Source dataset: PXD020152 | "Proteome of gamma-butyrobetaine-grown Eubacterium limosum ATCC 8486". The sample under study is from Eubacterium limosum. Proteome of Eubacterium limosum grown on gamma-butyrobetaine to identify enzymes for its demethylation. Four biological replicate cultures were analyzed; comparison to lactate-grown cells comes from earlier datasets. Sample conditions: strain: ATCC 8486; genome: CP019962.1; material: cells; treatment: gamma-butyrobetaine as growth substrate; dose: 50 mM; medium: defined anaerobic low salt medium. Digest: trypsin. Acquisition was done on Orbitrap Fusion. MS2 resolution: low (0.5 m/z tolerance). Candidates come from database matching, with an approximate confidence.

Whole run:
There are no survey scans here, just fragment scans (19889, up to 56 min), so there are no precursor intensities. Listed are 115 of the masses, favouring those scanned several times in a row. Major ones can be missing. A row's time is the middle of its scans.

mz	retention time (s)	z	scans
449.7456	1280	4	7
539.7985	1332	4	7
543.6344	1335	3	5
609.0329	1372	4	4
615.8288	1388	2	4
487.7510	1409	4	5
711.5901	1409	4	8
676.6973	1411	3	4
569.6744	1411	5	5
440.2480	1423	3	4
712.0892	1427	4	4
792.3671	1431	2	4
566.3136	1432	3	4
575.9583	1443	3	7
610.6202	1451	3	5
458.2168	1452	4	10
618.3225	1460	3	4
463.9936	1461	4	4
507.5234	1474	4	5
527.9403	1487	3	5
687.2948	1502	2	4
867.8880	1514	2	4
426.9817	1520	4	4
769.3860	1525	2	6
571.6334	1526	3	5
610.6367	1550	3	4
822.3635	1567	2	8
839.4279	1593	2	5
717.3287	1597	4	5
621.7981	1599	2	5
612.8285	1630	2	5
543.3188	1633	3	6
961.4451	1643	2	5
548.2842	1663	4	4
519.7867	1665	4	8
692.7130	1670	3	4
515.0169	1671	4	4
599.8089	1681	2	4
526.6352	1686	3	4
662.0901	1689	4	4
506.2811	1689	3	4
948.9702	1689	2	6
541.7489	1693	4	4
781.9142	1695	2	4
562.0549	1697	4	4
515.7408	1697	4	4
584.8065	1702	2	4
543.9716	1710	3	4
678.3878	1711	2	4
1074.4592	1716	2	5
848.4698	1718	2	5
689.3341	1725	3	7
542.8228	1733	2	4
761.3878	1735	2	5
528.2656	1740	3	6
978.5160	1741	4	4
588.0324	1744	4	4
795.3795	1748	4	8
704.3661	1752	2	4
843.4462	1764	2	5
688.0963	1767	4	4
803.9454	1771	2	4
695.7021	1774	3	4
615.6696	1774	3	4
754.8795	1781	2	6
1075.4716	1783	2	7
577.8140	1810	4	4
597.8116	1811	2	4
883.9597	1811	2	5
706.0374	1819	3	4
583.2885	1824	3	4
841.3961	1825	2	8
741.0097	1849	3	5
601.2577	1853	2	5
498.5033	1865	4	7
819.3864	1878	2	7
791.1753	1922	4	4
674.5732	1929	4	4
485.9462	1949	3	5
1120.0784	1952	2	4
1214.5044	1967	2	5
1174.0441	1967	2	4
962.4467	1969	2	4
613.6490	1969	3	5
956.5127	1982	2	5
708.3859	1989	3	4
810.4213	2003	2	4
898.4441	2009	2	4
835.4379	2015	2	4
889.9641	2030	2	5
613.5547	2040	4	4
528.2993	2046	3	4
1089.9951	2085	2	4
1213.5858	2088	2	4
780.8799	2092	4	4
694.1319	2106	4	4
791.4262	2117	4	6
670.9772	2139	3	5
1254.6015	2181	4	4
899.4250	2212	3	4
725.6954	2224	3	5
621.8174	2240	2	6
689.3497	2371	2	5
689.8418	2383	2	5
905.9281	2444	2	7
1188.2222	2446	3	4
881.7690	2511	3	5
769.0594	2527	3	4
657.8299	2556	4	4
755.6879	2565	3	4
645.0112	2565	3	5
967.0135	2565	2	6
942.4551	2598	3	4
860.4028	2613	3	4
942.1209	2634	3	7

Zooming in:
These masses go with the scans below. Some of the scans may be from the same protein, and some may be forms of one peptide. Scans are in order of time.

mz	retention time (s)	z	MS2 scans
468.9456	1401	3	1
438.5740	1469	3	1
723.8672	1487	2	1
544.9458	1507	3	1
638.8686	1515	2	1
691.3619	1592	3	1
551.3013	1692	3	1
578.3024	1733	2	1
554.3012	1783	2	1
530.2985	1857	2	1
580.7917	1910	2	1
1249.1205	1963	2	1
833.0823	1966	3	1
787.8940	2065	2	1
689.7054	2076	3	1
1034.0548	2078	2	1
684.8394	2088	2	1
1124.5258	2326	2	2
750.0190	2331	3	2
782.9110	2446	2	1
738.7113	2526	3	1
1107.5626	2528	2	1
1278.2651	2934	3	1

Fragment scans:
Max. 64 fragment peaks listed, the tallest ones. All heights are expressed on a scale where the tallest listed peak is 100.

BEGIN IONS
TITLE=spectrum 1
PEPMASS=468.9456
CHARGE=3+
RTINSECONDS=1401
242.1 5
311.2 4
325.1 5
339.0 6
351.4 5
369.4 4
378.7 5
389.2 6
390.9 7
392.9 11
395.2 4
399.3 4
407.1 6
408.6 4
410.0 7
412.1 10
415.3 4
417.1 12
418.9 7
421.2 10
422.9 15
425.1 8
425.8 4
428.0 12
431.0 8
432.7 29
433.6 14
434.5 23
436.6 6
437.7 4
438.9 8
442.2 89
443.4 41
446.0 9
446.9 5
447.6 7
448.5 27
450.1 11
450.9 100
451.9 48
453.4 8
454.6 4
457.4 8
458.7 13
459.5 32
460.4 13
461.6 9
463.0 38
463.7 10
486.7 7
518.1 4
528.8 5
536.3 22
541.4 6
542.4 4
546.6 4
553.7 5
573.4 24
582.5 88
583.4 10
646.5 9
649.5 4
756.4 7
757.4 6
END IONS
Annotation:
389.2,y3
536.3,y4
649.5,y5
432.7,y7++
582.5,y10++
646.5,y11++
242.1,b2
541.4,b5
756.4,b7
453.4,b4-NH3
463.0,precursor-H2O+++
Putative peptide: LKEVANTIFNKK
Chance of being right: 99%

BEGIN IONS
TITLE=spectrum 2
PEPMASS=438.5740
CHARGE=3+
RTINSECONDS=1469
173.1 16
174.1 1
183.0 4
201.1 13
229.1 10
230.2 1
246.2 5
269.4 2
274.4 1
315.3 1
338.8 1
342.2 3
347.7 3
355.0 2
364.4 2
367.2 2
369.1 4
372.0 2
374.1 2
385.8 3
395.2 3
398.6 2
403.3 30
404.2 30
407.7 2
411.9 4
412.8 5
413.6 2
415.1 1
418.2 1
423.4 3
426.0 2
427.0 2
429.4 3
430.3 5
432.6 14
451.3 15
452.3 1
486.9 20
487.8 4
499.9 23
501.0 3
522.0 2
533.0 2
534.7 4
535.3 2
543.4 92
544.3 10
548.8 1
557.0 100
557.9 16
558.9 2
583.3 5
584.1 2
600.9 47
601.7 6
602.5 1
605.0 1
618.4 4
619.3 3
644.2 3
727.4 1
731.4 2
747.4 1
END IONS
Annotation:
451.3,y8++
486.9,y9++
543.4,y10++
600.9,y11++
342.2,b3
499.9,b5
412.8,b8++
201.1,a2
229.1,b2 or y2-NH3
432.6,precursor-H2O+++
501.0,b5 iso1
Putative peptide: IDLASARPDEVK
Chance of being right: 99%

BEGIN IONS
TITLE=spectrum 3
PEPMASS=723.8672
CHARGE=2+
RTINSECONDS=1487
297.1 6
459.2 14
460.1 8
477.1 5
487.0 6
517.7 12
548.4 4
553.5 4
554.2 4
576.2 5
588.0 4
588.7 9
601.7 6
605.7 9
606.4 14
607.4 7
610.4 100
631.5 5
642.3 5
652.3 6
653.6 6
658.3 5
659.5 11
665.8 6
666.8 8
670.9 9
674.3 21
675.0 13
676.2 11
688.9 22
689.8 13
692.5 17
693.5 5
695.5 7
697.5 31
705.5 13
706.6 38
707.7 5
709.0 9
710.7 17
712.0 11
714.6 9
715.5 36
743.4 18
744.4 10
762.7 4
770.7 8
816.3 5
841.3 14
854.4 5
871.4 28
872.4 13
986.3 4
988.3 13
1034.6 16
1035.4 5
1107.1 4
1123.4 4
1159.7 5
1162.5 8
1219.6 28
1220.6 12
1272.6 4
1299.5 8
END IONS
Annotation:
459.2,y4
606.4,y5
743.4,y6
871.4,y8
1034.6,y9
517.7,y9++
553.5,y10++
1162.5,y11
1219.6,y12
610.4,y12++
674.3,y13++
576.2,b6
841.3,b9
988.3,b10
1272.6,b13
854.4,y8-NH3
548.4,a6
607.4,y5 iso1
744.4,y6 iso1
872.4,y8 iso1
1035.4,y9 iso1
1220.6,y12 iso1
Putative peptide: VQGGAYGAHFGINR
Chance of being right: 99%

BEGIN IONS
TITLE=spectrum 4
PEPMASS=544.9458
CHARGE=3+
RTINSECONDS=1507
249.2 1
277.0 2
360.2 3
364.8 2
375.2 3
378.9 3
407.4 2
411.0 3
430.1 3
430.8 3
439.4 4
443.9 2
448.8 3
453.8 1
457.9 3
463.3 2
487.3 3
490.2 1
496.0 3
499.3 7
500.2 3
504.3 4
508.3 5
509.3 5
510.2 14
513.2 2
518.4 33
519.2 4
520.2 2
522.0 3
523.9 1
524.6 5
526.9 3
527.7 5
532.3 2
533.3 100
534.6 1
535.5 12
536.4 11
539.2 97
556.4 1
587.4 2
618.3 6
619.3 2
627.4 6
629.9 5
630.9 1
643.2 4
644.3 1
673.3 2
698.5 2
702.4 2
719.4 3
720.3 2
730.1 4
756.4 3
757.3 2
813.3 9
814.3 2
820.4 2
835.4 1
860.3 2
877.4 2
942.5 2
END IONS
Annotation:
375.2,y3
504.3,y4
618.3,y5
719.4,y6
877.4,y8
439.4,y8++
643.2,b5
756.4,b6
813.3,b7
457.9,b8++
508.3,b9++
629.9,b11++
539.2,precursor-H2O+++
619.3,y5 iso1
644.3,b5 iso1
720.3,y6 iso1
814.3,b7 iso1
Putative peptide: ERDEILGTTNESLR
Chance of being right: 99%

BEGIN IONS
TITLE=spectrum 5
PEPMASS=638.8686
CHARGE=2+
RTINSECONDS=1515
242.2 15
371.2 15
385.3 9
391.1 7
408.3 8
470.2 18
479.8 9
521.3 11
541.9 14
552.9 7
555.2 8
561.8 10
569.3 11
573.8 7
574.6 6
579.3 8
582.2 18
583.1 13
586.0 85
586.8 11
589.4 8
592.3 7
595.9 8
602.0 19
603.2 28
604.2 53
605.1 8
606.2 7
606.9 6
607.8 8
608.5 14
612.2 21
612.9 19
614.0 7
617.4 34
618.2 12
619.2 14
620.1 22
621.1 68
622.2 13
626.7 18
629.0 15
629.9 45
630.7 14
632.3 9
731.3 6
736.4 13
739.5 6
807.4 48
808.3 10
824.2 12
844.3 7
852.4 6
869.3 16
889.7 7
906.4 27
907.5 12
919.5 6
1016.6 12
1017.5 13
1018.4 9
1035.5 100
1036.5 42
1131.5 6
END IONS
Compared with scan 1, this peptide measures about 128.09 Da lighter. The peaks in common include scan 1's b2. Shifted by that mass, divided by the ion's charge: scan 1's y4 to 408.3 (y3 here), y5 to 521.3 (y4 here), y11++ to 582.2 (y10++ here).
Annotation:
408.3,y3
521.3,y4
736.4,y6
807.4,y7
906.4,y8
1035.5,y9
582.2,y10++
242.2,b2
371.2,b3
470.2,b4
869.3,b8
1016.6,b9
391.1,y3-NH3
1017.5,y9-H2O
739.5,b7-NH3
852.4,b8-NH3
629.9,precursor-H2O++
808.3,y7 iso1
907.5,y8 iso1
1018.4,y9-H2O iso1
1036.5,y9 iso1
Putative peptide: LKEVANTIFNK
Chance of being right: 99%

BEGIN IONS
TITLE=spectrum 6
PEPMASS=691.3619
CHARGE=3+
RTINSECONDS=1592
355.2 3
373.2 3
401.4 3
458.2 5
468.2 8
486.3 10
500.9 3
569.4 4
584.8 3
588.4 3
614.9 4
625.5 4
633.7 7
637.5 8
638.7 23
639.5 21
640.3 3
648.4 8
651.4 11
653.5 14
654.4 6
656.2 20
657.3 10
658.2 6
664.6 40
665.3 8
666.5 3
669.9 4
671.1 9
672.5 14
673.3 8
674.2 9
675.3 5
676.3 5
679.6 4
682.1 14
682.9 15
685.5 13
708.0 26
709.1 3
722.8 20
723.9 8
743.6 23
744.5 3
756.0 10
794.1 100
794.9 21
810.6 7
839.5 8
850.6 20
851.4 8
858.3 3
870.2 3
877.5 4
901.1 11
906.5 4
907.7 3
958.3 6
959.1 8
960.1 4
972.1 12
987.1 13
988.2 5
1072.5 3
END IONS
Annotation:
674.2,y6
1072.5,y10
614.9,y11++
672.5,y12++
708.0,y13++
743.6,y14++
794.1,y15++
850.6,y16++
901.1,y17++
987.1,y19++
373.2,b4
486.3,b5
500.9,b10++
584.8,b12++
355.2,b4-H2O
468.2,b5-H2O
569.4,b6-H2O
685.5,precursor-H2O+++
Putative peptide: VGDTITAADRPATEPLPGYK
Chance of being right: 99%

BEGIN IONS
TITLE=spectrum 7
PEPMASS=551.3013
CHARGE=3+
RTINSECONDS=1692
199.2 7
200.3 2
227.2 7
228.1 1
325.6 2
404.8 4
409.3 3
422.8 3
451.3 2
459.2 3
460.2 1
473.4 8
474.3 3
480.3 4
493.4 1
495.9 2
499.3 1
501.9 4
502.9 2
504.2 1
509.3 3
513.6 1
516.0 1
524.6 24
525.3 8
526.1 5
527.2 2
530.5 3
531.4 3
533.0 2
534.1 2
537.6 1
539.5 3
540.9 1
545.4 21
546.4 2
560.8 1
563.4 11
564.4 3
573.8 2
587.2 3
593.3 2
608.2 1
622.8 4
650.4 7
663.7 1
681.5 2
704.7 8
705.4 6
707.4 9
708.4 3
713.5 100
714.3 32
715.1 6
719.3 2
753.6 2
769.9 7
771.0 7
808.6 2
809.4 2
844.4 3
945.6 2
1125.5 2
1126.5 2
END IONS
Annotation:
409.3,y3
480.3,y4
593.3,y5
650.4,y6
707.4,y7
404.8,y8++
563.4,y11++
713.5,y13++
769.9,y14++
227.2,b2
844.4,b7
422.8,b7++
473.4,b8++
501.9,b9++
530.5,b10++
753.6,b14++
509.3,b4-H2O
199.2,a2
545.4,precursor-H2O+++
708.4,y7 iso1
Putative peptide: LLYHPGYTGGIAYVK
Chance of being right: 99%

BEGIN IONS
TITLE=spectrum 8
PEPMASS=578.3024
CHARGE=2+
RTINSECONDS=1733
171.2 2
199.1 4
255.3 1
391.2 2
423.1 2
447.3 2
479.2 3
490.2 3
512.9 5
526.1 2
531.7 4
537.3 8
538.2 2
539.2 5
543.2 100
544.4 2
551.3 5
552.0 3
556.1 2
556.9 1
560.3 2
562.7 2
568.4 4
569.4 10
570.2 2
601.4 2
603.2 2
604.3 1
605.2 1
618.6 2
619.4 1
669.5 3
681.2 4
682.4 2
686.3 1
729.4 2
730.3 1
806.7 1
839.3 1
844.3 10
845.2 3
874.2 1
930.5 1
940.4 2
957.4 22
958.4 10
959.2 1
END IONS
Annotation:
681.2,y5
844.3,y6
957.4,y7
479.2,y7++
199.1,b2
569.4,precursor-H2O++
682.4,y5 iso1
845.2,y6 iso1
958.4,y7 iso1
Putative peptide: VVLYEEEFK
Chance of being right: 99%

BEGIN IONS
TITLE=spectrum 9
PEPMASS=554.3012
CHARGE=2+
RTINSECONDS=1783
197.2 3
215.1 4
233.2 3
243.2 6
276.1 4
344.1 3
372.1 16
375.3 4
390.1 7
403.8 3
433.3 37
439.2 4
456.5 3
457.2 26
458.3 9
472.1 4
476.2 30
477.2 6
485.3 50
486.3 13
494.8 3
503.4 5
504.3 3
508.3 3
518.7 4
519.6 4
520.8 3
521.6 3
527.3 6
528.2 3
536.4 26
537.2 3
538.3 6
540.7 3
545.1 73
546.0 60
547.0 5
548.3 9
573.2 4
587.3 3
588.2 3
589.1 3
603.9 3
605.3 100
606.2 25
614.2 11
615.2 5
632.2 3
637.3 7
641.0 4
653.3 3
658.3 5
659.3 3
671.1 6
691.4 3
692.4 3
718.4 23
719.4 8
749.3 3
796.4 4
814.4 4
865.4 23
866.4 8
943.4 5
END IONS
Annotation:
276.1,y2
375.3,y3
476.2,y4
605.3,y5
718.4,y6
865.4,y7
433.3,y7++
243.2,b2
390.1,b3
632.2,b5
587.3,y5-H2O
372.1,b3-H2O
485.3,b4-H2O
614.2,b5-H2O
814.4,b7-H2O
943.4,b8-H2O
215.1,a2
545.1,precursor-H2O++
477.2,y4 iso1
486.3,b4-H2O iso1
606.2,y5 iso1
615.2,b5-H2O iso1
719.4,y6 iso1
866.4,y7 iso1
Putative peptide: ELFIETVEK
Chance of being right: 99%

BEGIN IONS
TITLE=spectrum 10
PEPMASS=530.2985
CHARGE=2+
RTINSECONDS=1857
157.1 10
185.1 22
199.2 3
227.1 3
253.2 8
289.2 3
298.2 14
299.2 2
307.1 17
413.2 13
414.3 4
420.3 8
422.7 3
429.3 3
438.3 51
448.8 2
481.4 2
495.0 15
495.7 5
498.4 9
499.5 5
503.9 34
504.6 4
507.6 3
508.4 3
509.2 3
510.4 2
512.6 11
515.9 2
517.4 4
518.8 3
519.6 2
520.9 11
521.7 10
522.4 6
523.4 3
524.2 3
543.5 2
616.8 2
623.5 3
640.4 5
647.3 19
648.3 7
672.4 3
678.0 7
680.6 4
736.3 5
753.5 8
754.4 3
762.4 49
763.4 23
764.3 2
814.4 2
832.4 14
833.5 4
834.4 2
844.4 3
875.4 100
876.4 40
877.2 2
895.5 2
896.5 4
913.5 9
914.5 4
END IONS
Annotation:
307.1,y2
420.3,y3
647.3,y5
762.4,y6
875.4,y7
438.3,y7++
495.0,y8++
185.1,b2
298.2,b3
413.2,b4
640.4,b6
753.5,b7
913.5,b8
289.2,y2-H2O
508.4,b5-H2O
736.3,b7-NH3
895.5,b8-H2O
896.5,b8-NH3
157.1,a2
414.3,b4 iso1
648.3,y5 iso1
754.4,b7 iso1
763.4,y6 iso1
876.4,y7 iso1
914.5,b8 iso1
Putative peptide: ALLDLNIC(cam)K
Chance of being right: 99%

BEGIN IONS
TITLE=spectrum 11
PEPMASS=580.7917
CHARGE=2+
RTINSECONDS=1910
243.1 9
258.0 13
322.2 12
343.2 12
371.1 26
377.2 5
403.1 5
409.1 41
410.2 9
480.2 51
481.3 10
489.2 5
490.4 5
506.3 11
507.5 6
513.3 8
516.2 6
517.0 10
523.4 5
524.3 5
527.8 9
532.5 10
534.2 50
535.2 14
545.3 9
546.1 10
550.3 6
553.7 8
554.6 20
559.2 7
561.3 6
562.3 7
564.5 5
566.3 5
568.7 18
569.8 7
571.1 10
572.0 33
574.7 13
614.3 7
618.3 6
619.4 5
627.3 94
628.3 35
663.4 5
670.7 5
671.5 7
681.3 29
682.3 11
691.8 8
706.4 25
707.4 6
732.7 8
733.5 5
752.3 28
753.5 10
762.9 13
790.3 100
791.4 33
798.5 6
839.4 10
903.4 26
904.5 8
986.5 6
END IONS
Annotation:
322.2,y2
409.1,y3
480.2,y4
627.3,y5
790.3,y6
903.4,y7
545.3,y9++
258.0,b3
371.1,b4
534.2,b5
681.3,b6
752.3,b7
839.4,b8
986.5,b9
516.2,b5-H2O
663.4,b6-H2O
343.2,a4
572.0,precursor-H2O++
410.2,y3 iso1
481.3,y4 iso1
535.2,b5 iso1
628.3,y5 iso1
682.3,b6 iso1
753.5,b7 iso1
791.4,y6 iso1
904.5,y7 iso1
Putative peptide: AGELYFASFR
Chance of being right: 99%

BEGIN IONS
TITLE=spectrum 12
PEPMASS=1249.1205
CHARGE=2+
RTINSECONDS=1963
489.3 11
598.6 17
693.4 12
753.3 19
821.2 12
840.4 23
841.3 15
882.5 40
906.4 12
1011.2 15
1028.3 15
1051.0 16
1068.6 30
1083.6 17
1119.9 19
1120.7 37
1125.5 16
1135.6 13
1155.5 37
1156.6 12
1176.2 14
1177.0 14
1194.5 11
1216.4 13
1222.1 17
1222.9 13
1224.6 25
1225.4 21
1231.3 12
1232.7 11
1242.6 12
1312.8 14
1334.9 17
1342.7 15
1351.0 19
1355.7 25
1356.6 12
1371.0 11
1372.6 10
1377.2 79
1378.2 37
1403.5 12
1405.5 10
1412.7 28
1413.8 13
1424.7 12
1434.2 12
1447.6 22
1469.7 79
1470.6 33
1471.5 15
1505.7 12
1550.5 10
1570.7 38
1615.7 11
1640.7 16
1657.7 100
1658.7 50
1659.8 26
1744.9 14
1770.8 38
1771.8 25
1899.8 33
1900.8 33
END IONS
Annotation:
489.3,y4
753.3,y6
882.5,y7
1155.5,y10
1242.6,y11
1355.7,y12
1412.7,y13
1469.7,y14
1570.7,y15
1657.7,y16
1770.8,y17
1899.8,y18
1135.6,y21++
840.4,b7
1342.7,b13
1615.7,b16
1744.9,b17
1224.6,y11-H2O
1640.7,y16-NH3
1125.5,b11-NH3
1068.6,y9 or b10-NH3
841.3,b7 iso1
1156.6,y10 iso1
1225.4,y11-H2O iso1
1356.6,y12 iso1
1413.8,y13 iso1
1470.6,y14 iso1
1658.7,y16 iso1
1771.8,y17 iso1
1900.8,y18 iso1
Putative peptide: LNQEIEISTGGISSSVETYDNIK
Chance of being right: 99%

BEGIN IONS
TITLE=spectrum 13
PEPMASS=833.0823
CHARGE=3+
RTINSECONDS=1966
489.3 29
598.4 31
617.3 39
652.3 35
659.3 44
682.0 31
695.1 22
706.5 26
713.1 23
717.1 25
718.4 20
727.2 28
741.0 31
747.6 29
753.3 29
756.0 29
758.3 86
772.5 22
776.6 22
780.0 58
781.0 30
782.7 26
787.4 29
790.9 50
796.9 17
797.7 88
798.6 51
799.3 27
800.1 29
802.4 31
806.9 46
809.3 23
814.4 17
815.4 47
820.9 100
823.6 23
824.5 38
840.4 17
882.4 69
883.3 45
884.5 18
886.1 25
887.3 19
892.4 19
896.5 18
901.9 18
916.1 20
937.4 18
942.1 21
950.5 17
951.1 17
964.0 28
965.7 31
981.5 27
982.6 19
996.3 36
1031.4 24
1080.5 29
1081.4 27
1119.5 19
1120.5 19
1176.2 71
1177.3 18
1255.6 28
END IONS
Same neutral mass as scan 12, at another charge and at about the same time. Shared peaks include that scan's b7, y4, y6 and y7.
Annotation:
489.3,y4
652.3,y5
753.3,y6
882.4,y7
981.5,y8
886.1,y17++
950.5,y18++
598.4,b5
727.2,b6
840.4,b7
1255.6,b12
1119.5,b21++
1176.2,b22++
883.3,y7 iso1
982.6,y8 iso1
Putative peptide: LNQEIEISTGGISSSVETYDNIK
Chance of being right: 90%

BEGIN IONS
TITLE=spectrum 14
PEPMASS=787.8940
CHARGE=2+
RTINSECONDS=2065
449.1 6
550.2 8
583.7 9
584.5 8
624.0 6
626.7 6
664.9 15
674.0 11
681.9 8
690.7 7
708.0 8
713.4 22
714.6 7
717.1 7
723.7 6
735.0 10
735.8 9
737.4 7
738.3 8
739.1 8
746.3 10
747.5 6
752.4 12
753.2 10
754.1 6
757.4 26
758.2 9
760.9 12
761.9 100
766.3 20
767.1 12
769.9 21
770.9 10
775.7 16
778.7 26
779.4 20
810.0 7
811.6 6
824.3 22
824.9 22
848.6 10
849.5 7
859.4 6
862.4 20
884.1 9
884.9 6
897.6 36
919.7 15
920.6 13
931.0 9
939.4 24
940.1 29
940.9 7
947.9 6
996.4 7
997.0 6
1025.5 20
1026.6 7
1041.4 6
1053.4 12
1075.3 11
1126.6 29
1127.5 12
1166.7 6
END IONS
Annotation:
862.4,y8
1025.5,y9
1126.6,y10
674.0,y12++
449.1,b4
550.2,b5
713.4,b6
714.6,b6 iso1
1026.6,y9 iso1
1127.5,y10 iso1
Putative peptide: DLGYTYN(deam)GSMLVLK
Chance of being right: 75%
Other contenders: something else, 25%

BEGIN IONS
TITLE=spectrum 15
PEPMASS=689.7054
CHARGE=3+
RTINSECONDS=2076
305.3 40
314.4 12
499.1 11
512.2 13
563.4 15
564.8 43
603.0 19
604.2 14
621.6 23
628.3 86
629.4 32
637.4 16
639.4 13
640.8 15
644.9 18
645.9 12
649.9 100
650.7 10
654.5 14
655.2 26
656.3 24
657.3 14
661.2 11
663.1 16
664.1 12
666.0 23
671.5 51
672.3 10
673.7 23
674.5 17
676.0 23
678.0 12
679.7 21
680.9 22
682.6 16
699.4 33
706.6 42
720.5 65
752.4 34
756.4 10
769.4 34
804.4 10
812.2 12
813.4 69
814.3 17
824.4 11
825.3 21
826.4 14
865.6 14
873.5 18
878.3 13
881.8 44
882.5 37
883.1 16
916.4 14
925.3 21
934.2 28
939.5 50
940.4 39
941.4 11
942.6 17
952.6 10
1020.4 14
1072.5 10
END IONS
Annotation:
305.3,y3
628.3,y6
699.4,y7
813.4,y8
942.6,y9
564.8,y11++
621.6,y12++
649.9,y13++
706.6,y14++
756.4,y15++
934.2,y18++
939.5,b9
563.4,b11++
720.5,b14++
881.8,b17++
752.4,b7-NH3
916.4,b18-H2O++
629.4,y6 iso1
814.3,y8 iso1
940.4,b9 iso1
Putative peptide: AEIENVIGLDAENAPLISAK
Chance of being right: 99%

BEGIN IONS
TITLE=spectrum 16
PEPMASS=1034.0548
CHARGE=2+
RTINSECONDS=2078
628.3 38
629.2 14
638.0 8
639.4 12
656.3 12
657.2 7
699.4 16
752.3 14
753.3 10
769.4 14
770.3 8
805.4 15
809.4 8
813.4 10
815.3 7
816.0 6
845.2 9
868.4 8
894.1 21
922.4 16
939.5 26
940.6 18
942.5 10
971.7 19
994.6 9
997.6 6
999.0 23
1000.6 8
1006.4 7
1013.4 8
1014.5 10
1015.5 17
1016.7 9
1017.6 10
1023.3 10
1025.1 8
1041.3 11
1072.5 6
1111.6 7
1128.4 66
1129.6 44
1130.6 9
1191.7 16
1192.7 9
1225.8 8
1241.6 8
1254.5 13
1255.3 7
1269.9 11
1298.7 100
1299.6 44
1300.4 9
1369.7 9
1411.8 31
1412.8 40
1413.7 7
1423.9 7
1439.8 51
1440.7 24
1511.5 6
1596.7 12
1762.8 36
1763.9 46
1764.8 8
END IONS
The same neutral mass as scan 15, in a different charge state and at about the same time. Recurring here: that scan's b9, y6, y7, y8 and y9.
Annotation:
628.3,y6
699.4,y7
813.4,y8
942.5,y9
1013.4,y10
1128.4,y11
1241.6,y12
1298.7,y13
1411.8,y14
999.0,y19++
656.3,b6
769.4,b7
939.5,b9
1254.5,b12
1439.8,b14
1762.8,b17
1111.6,y11-NH3
868.4,y17-H2O++
639.4,b6-NH3
752.3,b7-NH3
809.4,b8-NH3
922.4,b9-NH3
1025.1,precursor-H2O++
629.2,y6 iso1
657.2,b6 iso1
770.3,b7 iso1
940.6,b9 iso1
1129.6,y11 iso1
1255.3,b12 iso1
1299.6,y13 iso1
1440.7,b14 iso1
1763.9,b17 iso1
Putative peptide: AEIENVIGLDAENAPLISAK
Chance of being right: 99%

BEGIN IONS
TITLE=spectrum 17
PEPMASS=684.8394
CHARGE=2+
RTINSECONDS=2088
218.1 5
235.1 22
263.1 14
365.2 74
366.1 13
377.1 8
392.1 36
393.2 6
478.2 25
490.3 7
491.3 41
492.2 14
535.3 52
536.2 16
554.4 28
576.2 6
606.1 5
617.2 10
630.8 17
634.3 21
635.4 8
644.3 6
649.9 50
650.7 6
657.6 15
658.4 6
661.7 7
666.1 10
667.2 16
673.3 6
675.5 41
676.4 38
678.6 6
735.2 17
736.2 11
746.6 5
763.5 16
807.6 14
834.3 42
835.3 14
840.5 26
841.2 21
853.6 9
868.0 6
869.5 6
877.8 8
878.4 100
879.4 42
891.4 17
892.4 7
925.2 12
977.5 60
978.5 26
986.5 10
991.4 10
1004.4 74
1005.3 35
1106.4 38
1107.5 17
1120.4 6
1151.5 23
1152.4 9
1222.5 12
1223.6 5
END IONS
Annotation:
218.1,y2
365.2,y3
478.2,y4
535.3,y5
634.3,y6
763.5,y7
878.4,y8
977.5,y9
1106.4,y10
263.1,b2
392.1,b3
491.3,b4
606.1,b5
735.2,b6
834.3,b7
891.4,b8
1004.4,b9
1151.5,b10
1222.5,b11
986.5,b9-H2O
235.1,a2
675.5,precursor-H2O++
366.1,y3 iso1
393.2,b3 iso1
492.2,b4 iso1
536.2,y5 iso1
635.4,y6 iso1
835.3,b7 iso1
879.4,y8 iso1
892.4,b8 iso1
978.5,y9 iso1
1005.3,b9 iso1
1107.5,y10 iso1
1152.4,b10 iso1
1223.6,b11 iso1
Putative peptide: DFEVDEVGIFAK
Chance of being right: 99%

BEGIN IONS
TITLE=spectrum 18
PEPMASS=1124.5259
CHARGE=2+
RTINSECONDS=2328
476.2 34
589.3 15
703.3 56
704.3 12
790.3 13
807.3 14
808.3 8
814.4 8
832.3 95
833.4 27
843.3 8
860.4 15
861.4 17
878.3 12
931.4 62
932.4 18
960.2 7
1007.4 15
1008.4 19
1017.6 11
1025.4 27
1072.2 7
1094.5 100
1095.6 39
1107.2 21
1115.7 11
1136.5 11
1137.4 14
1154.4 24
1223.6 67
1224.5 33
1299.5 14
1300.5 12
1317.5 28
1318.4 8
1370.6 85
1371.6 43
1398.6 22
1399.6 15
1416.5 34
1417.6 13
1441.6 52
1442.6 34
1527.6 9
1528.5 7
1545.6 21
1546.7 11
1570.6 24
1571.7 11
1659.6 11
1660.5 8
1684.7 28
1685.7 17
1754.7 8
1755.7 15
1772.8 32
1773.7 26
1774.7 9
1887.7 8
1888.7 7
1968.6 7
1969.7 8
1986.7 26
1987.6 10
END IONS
Annotation:
476.2,y4
589.3,y5
703.3,y6
832.3,y7
931.4,y8
1094.5,y9
1223.6,y10
1370.6,y11
1441.6,y12
1570.6,y13
1684.7,y14
843.3,y14++
960.2,y16++
1017.6,y17++
807.3,b7
878.3,b8
1025.4,b9
1154.4,b10
1317.5,b11
1416.5,b12
1545.6,b13
1659.6,b14
1772.8,b15
1887.7,b16
1986.7,b17
814.4,y7-H2O
790.3,b7-NH3
860.4,b8-H2O
861.4,b8-NH3
1007.4,b9-H2O
1136.5,b10-H2O
1137.4,b10-NH3
1299.5,b11-H2O
1398.6,b12-H2O
1527.6,b13-H2O
1754.7,b15-H2O
1755.7,b15-NH3
1968.6,b17-H2O
1008.4,b9-NH3 or y17-H2O++
1115.7,precursor-H2O++
704.3,y6 iso1
808.3,b7 iso1
833.4,y7 iso1
932.4,y8 iso1
1095.6,y9 iso1
1224.5,y10 iso1
1318.4,b11 iso1
1371.6,y11 iso1
1399.6,b12-H2O iso1
1417.6,b12 iso1
1442.6,y12 iso1
1546.7,b13 iso1
1571.7,y13 iso1
1660.5,b14 iso1
1685.7,y14 iso1
1773.7,b15 iso1
1888.7,b16 iso1
1969.7,b17-H2O iso1
1987.6,b17 iso1
Putative peptide: TLDAYNEAFEYVENLDVSR
Chance of being right: 99%

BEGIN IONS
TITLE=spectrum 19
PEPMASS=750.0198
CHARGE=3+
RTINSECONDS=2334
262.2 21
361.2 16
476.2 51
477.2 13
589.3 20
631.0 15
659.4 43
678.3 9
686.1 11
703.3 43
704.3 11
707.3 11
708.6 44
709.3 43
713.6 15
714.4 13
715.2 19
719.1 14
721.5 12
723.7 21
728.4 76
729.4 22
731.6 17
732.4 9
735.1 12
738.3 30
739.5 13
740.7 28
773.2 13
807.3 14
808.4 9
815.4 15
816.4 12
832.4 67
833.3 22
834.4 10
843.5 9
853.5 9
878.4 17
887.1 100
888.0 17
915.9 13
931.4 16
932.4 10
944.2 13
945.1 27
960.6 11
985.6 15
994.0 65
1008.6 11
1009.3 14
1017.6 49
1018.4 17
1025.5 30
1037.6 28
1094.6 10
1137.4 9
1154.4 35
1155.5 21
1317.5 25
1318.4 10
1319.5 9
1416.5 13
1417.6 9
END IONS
The same neutral mass as scan 18, at another charge and at about the same time. Recurring here: that scan's b12, y4, y5, y6, y7, y8, y9 and y17++.
Annotation:
262.2,y2
361.2,y3
476.2,y4
589.3,y5
703.3,y6
832.4,y7
931.4,y8
1094.6,y9
686.1,y11++
721.5,y12++
1017.6,y17++
678.3,b6
807.3,b7
878.4,b8
1025.5,b9
1154.4,b10
1317.5,b11
659.4,b11++
1416.5,b12
708.6,b12++
773.2,b13++
887.1,b15++
994.0,b17++
1037.6,b18++
1008.6,y17-H2O++
477.2,y4 iso1
704.3,y6 iso1
808.4,b7 iso1
833.3,y7 iso1
932.4,y8 iso1
1155.5,b10 iso1
1318.4,b11 iso1
1417.6,b12 iso1
Putative peptide: TLDAYNEAFEYVENLDVSR
Chance of being right: 99%

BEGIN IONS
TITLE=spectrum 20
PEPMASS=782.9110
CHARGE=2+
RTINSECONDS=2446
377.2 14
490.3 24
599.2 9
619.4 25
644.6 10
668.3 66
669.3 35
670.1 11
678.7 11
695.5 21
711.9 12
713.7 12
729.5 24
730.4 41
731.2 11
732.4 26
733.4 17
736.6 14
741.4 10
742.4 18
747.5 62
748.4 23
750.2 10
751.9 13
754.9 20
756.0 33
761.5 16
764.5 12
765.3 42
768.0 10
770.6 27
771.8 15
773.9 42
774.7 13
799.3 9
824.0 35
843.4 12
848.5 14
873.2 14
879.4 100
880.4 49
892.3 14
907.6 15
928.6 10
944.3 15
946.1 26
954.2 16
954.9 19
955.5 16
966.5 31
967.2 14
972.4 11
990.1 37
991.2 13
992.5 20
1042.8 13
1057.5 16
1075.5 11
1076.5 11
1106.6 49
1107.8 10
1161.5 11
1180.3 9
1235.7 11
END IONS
Annotation:
377.2,y3
490.3,y4
619.4,y5
732.4,y6
879.4,y7
992.5,y8
1106.6,y9
1235.7,y10
1075.5,b9
668.3,b6-H2O
1057.5,b9-H2O
773.9,precursor-H2O++
669.3,b6-H2O iso1
880.4,y7 iso1
Putative peptide: ESLENIFLELTEK
Chance of being right: 99%

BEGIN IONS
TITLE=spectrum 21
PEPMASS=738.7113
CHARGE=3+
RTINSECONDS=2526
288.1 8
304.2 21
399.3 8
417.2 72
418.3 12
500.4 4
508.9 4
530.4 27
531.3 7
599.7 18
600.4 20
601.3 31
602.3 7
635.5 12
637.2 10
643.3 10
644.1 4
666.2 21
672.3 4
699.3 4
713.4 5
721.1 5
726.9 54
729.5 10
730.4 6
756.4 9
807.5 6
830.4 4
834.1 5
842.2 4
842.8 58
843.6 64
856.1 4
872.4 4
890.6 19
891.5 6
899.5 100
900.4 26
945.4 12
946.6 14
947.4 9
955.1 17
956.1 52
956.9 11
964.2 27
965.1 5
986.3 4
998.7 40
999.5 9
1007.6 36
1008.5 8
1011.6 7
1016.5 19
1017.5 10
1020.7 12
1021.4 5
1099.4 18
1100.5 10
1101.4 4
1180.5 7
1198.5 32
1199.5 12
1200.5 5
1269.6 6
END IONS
Annotation:
304.2,y2
417.2,y3
530.4,y4
601.3,y5
729.5,y6
830.4,y7
945.4,y8
1016.5,y9
508.9,y9++
672.3,y12++
964.2,y17++
1007.6,y18++
288.1,b3
643.3,b6
756.4,b7
986.3,b9
1099.4,b10
1198.5,b11
599.7,b11++
1269.6,b12
635.5,b12++
807.5,b15++
842.8,b16++
899.5,b17++
956.1,b18++
1020.7,b19++
399.3,y3-H2O
955.1,y17-H2O++
998.7,y18-H2O++
1180.5,b11-H2O
890.6,b17-H2O++
1011.6,b19-H2O++
418.3,y3 iso1
531.3,y4 iso1
602.3,y5 iso1
644.1,b6 iso1
1017.5,y9 iso1
1100.5,b10 iso1
1199.5,b11 iso1
Putative peptide: SLSPEELDDLVADTQALLER
Chance of being right: 99%

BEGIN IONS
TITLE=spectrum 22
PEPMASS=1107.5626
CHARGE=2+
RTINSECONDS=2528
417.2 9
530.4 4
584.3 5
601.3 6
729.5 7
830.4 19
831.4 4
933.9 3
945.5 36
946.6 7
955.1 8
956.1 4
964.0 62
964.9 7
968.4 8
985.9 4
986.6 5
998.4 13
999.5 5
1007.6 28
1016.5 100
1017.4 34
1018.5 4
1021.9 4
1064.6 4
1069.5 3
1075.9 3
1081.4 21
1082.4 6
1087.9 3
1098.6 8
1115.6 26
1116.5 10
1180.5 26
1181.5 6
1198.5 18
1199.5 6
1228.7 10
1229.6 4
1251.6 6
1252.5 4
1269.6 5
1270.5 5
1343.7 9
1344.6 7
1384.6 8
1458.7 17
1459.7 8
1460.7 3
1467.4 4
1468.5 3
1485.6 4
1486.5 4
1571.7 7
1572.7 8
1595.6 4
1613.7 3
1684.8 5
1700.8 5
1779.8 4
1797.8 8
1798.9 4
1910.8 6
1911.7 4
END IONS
Same neutral mass as scan 21, at another charge and at about the same time. The peaks in common include that scan's y4, y5, y6, y7, y8, y9, y17++ and y18++.
Annotation:
417.2,y3
530.4,y4
601.3,y5
729.5,y6
830.4,y7
945.5,y8
1016.5,y9
1115.6,y10
1228.7,y11
1343.7,y12
1458.7,y13
1571.7,y14
1700.8,y15
964.0,y17++
1007.6,y18++
1198.5,b11
1269.6,b12
1384.6,b13
1485.6,b14
1613.7,b15
1684.8,b16
1797.8,b17
1910.8,b18
584.3,y5-NH3
968.4,b9-H2O
1081.4,b10-H2O
1180.5,b11-H2O
1251.6,b12-H2O
1595.6,b15-H2O
1779.8,b17-H2O
998.4,y9-H2O or y18-H2O++
1098.6,precursor-H2O++
831.4,y7 iso1
946.6,y8 iso1
1017.4,y9 iso1
1082.4,b10-H2O iso1
1116.5,y10 iso1
1181.5,b11-H2O iso1
1199.5,b11 iso1
1229.6,y11 iso1
1270.5,b12 iso1
1344.6,y12 iso1
1459.7,y13 iso1
1486.5,b14 iso1
1572.7,y14 iso1
1798.9,b17 iso1
1911.7,b18 iso1
Putative peptide: SLSPEELDDLVADTQALLER
Chance of being right: 99%

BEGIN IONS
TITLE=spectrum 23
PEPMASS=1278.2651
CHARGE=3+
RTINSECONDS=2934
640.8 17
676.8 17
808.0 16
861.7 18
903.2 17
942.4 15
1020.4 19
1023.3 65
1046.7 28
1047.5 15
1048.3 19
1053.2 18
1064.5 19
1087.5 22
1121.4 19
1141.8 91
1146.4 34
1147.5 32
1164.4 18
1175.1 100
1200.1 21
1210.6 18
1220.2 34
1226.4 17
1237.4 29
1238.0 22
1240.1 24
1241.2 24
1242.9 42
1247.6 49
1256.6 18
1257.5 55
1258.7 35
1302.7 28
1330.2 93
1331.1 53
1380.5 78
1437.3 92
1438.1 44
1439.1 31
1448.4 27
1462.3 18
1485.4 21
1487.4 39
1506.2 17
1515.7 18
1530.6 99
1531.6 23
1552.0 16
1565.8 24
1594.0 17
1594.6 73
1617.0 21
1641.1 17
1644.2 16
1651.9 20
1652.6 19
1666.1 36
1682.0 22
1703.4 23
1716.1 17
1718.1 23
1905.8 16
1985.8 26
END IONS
Annotation: -
Putative peptide: not identified

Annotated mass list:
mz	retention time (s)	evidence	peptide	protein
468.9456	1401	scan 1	LKEVANTIFNKK	Peptidase M16 (A0AAC9W358)
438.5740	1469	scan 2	IDLASARPDEVK	lepA
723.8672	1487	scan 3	VQGGAYGAHFGINR	Peptidase M16 (A0AAC9W358)
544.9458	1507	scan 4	ERDEILGTTNESLR	Peptidase M16 (A0AAC9W358)
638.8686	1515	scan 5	LKEVANTIFNK	Peptidase M16 (A0AAC9W358)
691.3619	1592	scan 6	VGDTITAADRPATEPLPGYK	lepA
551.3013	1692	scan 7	LLYHPGYTGGIAYVK	Peptidase M16 (A0AAC9W358)
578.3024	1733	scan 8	VVLYEEEFK	Peptidase M16 (A0AAC9W358)
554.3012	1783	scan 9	ELFIETVEK	Peptidase M16 (A0AAC9W358)
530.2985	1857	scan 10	ALLDLNIC(cam)K	Peptidase M16 (A0AAC9W358)
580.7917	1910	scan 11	AGELYFASFR	Peptidase M16 (A0AAC9W358)
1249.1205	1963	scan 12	LNQEIEISTGGISSSVETYDNIK	Peptidase M16 (A0AAC9W358)
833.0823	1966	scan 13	LNQEIEISTGGISSSVETYDNIK	Peptidase M16 (A0AAC9W358)
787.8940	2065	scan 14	DLGYTYN(deam)GSMLVLK (uncertain)	Peptidase M16 (A0AAC9W358), if the peptide is right
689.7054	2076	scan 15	AEIENVIGLDAENAPLISAK	lepA
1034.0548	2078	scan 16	AEIENVIGLDAENAPLISAK	lepA
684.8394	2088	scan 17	DFEVDEVGIFAK	lepA
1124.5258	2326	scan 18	TLDAYNEAFEYVENLDVSR	Peptidase M16 (A0AAC9W358)
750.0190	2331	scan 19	TLDAYNEAFEYVENLDVSR	Peptidase M16 (A0AAC9W358)
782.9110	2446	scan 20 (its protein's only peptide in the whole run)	ESLENIFLELTEK	3-dehydroquinate dehydratase (A0AAC9QQV3) (rests on one peptide)
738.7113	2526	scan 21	SLSPEELDDLVADTQALLER	Peptidase M16 (A0AAC9W358)
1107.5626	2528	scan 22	SLSPEELDDLVADTQALLER	Peptidase M16 (A0AAC9W358)
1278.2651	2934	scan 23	not assigned	-

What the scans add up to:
- Scans 1, 3, 4, 5, 7, 8, 9, 10, 11, 12, 13, 18, 19, 21 and 22: 12 peptides of Peptidase M16 (B2M23_10215, A0AAC9W358). These scans cover residues 330-338, 366-374, 493-512, 540-548, 552-566, 602-624, 734-745, 837-860, 867-885 and 928-941 of its 979 residues. Scan 14 may belong here too.
- Scans 2, 6, 15, 16 and 17: 4 peptides of Elongation factor 4 (lepA, A0AAC9QU08). These scans cover residues 137-168, 235-246 and 274-293 of its 601 residues.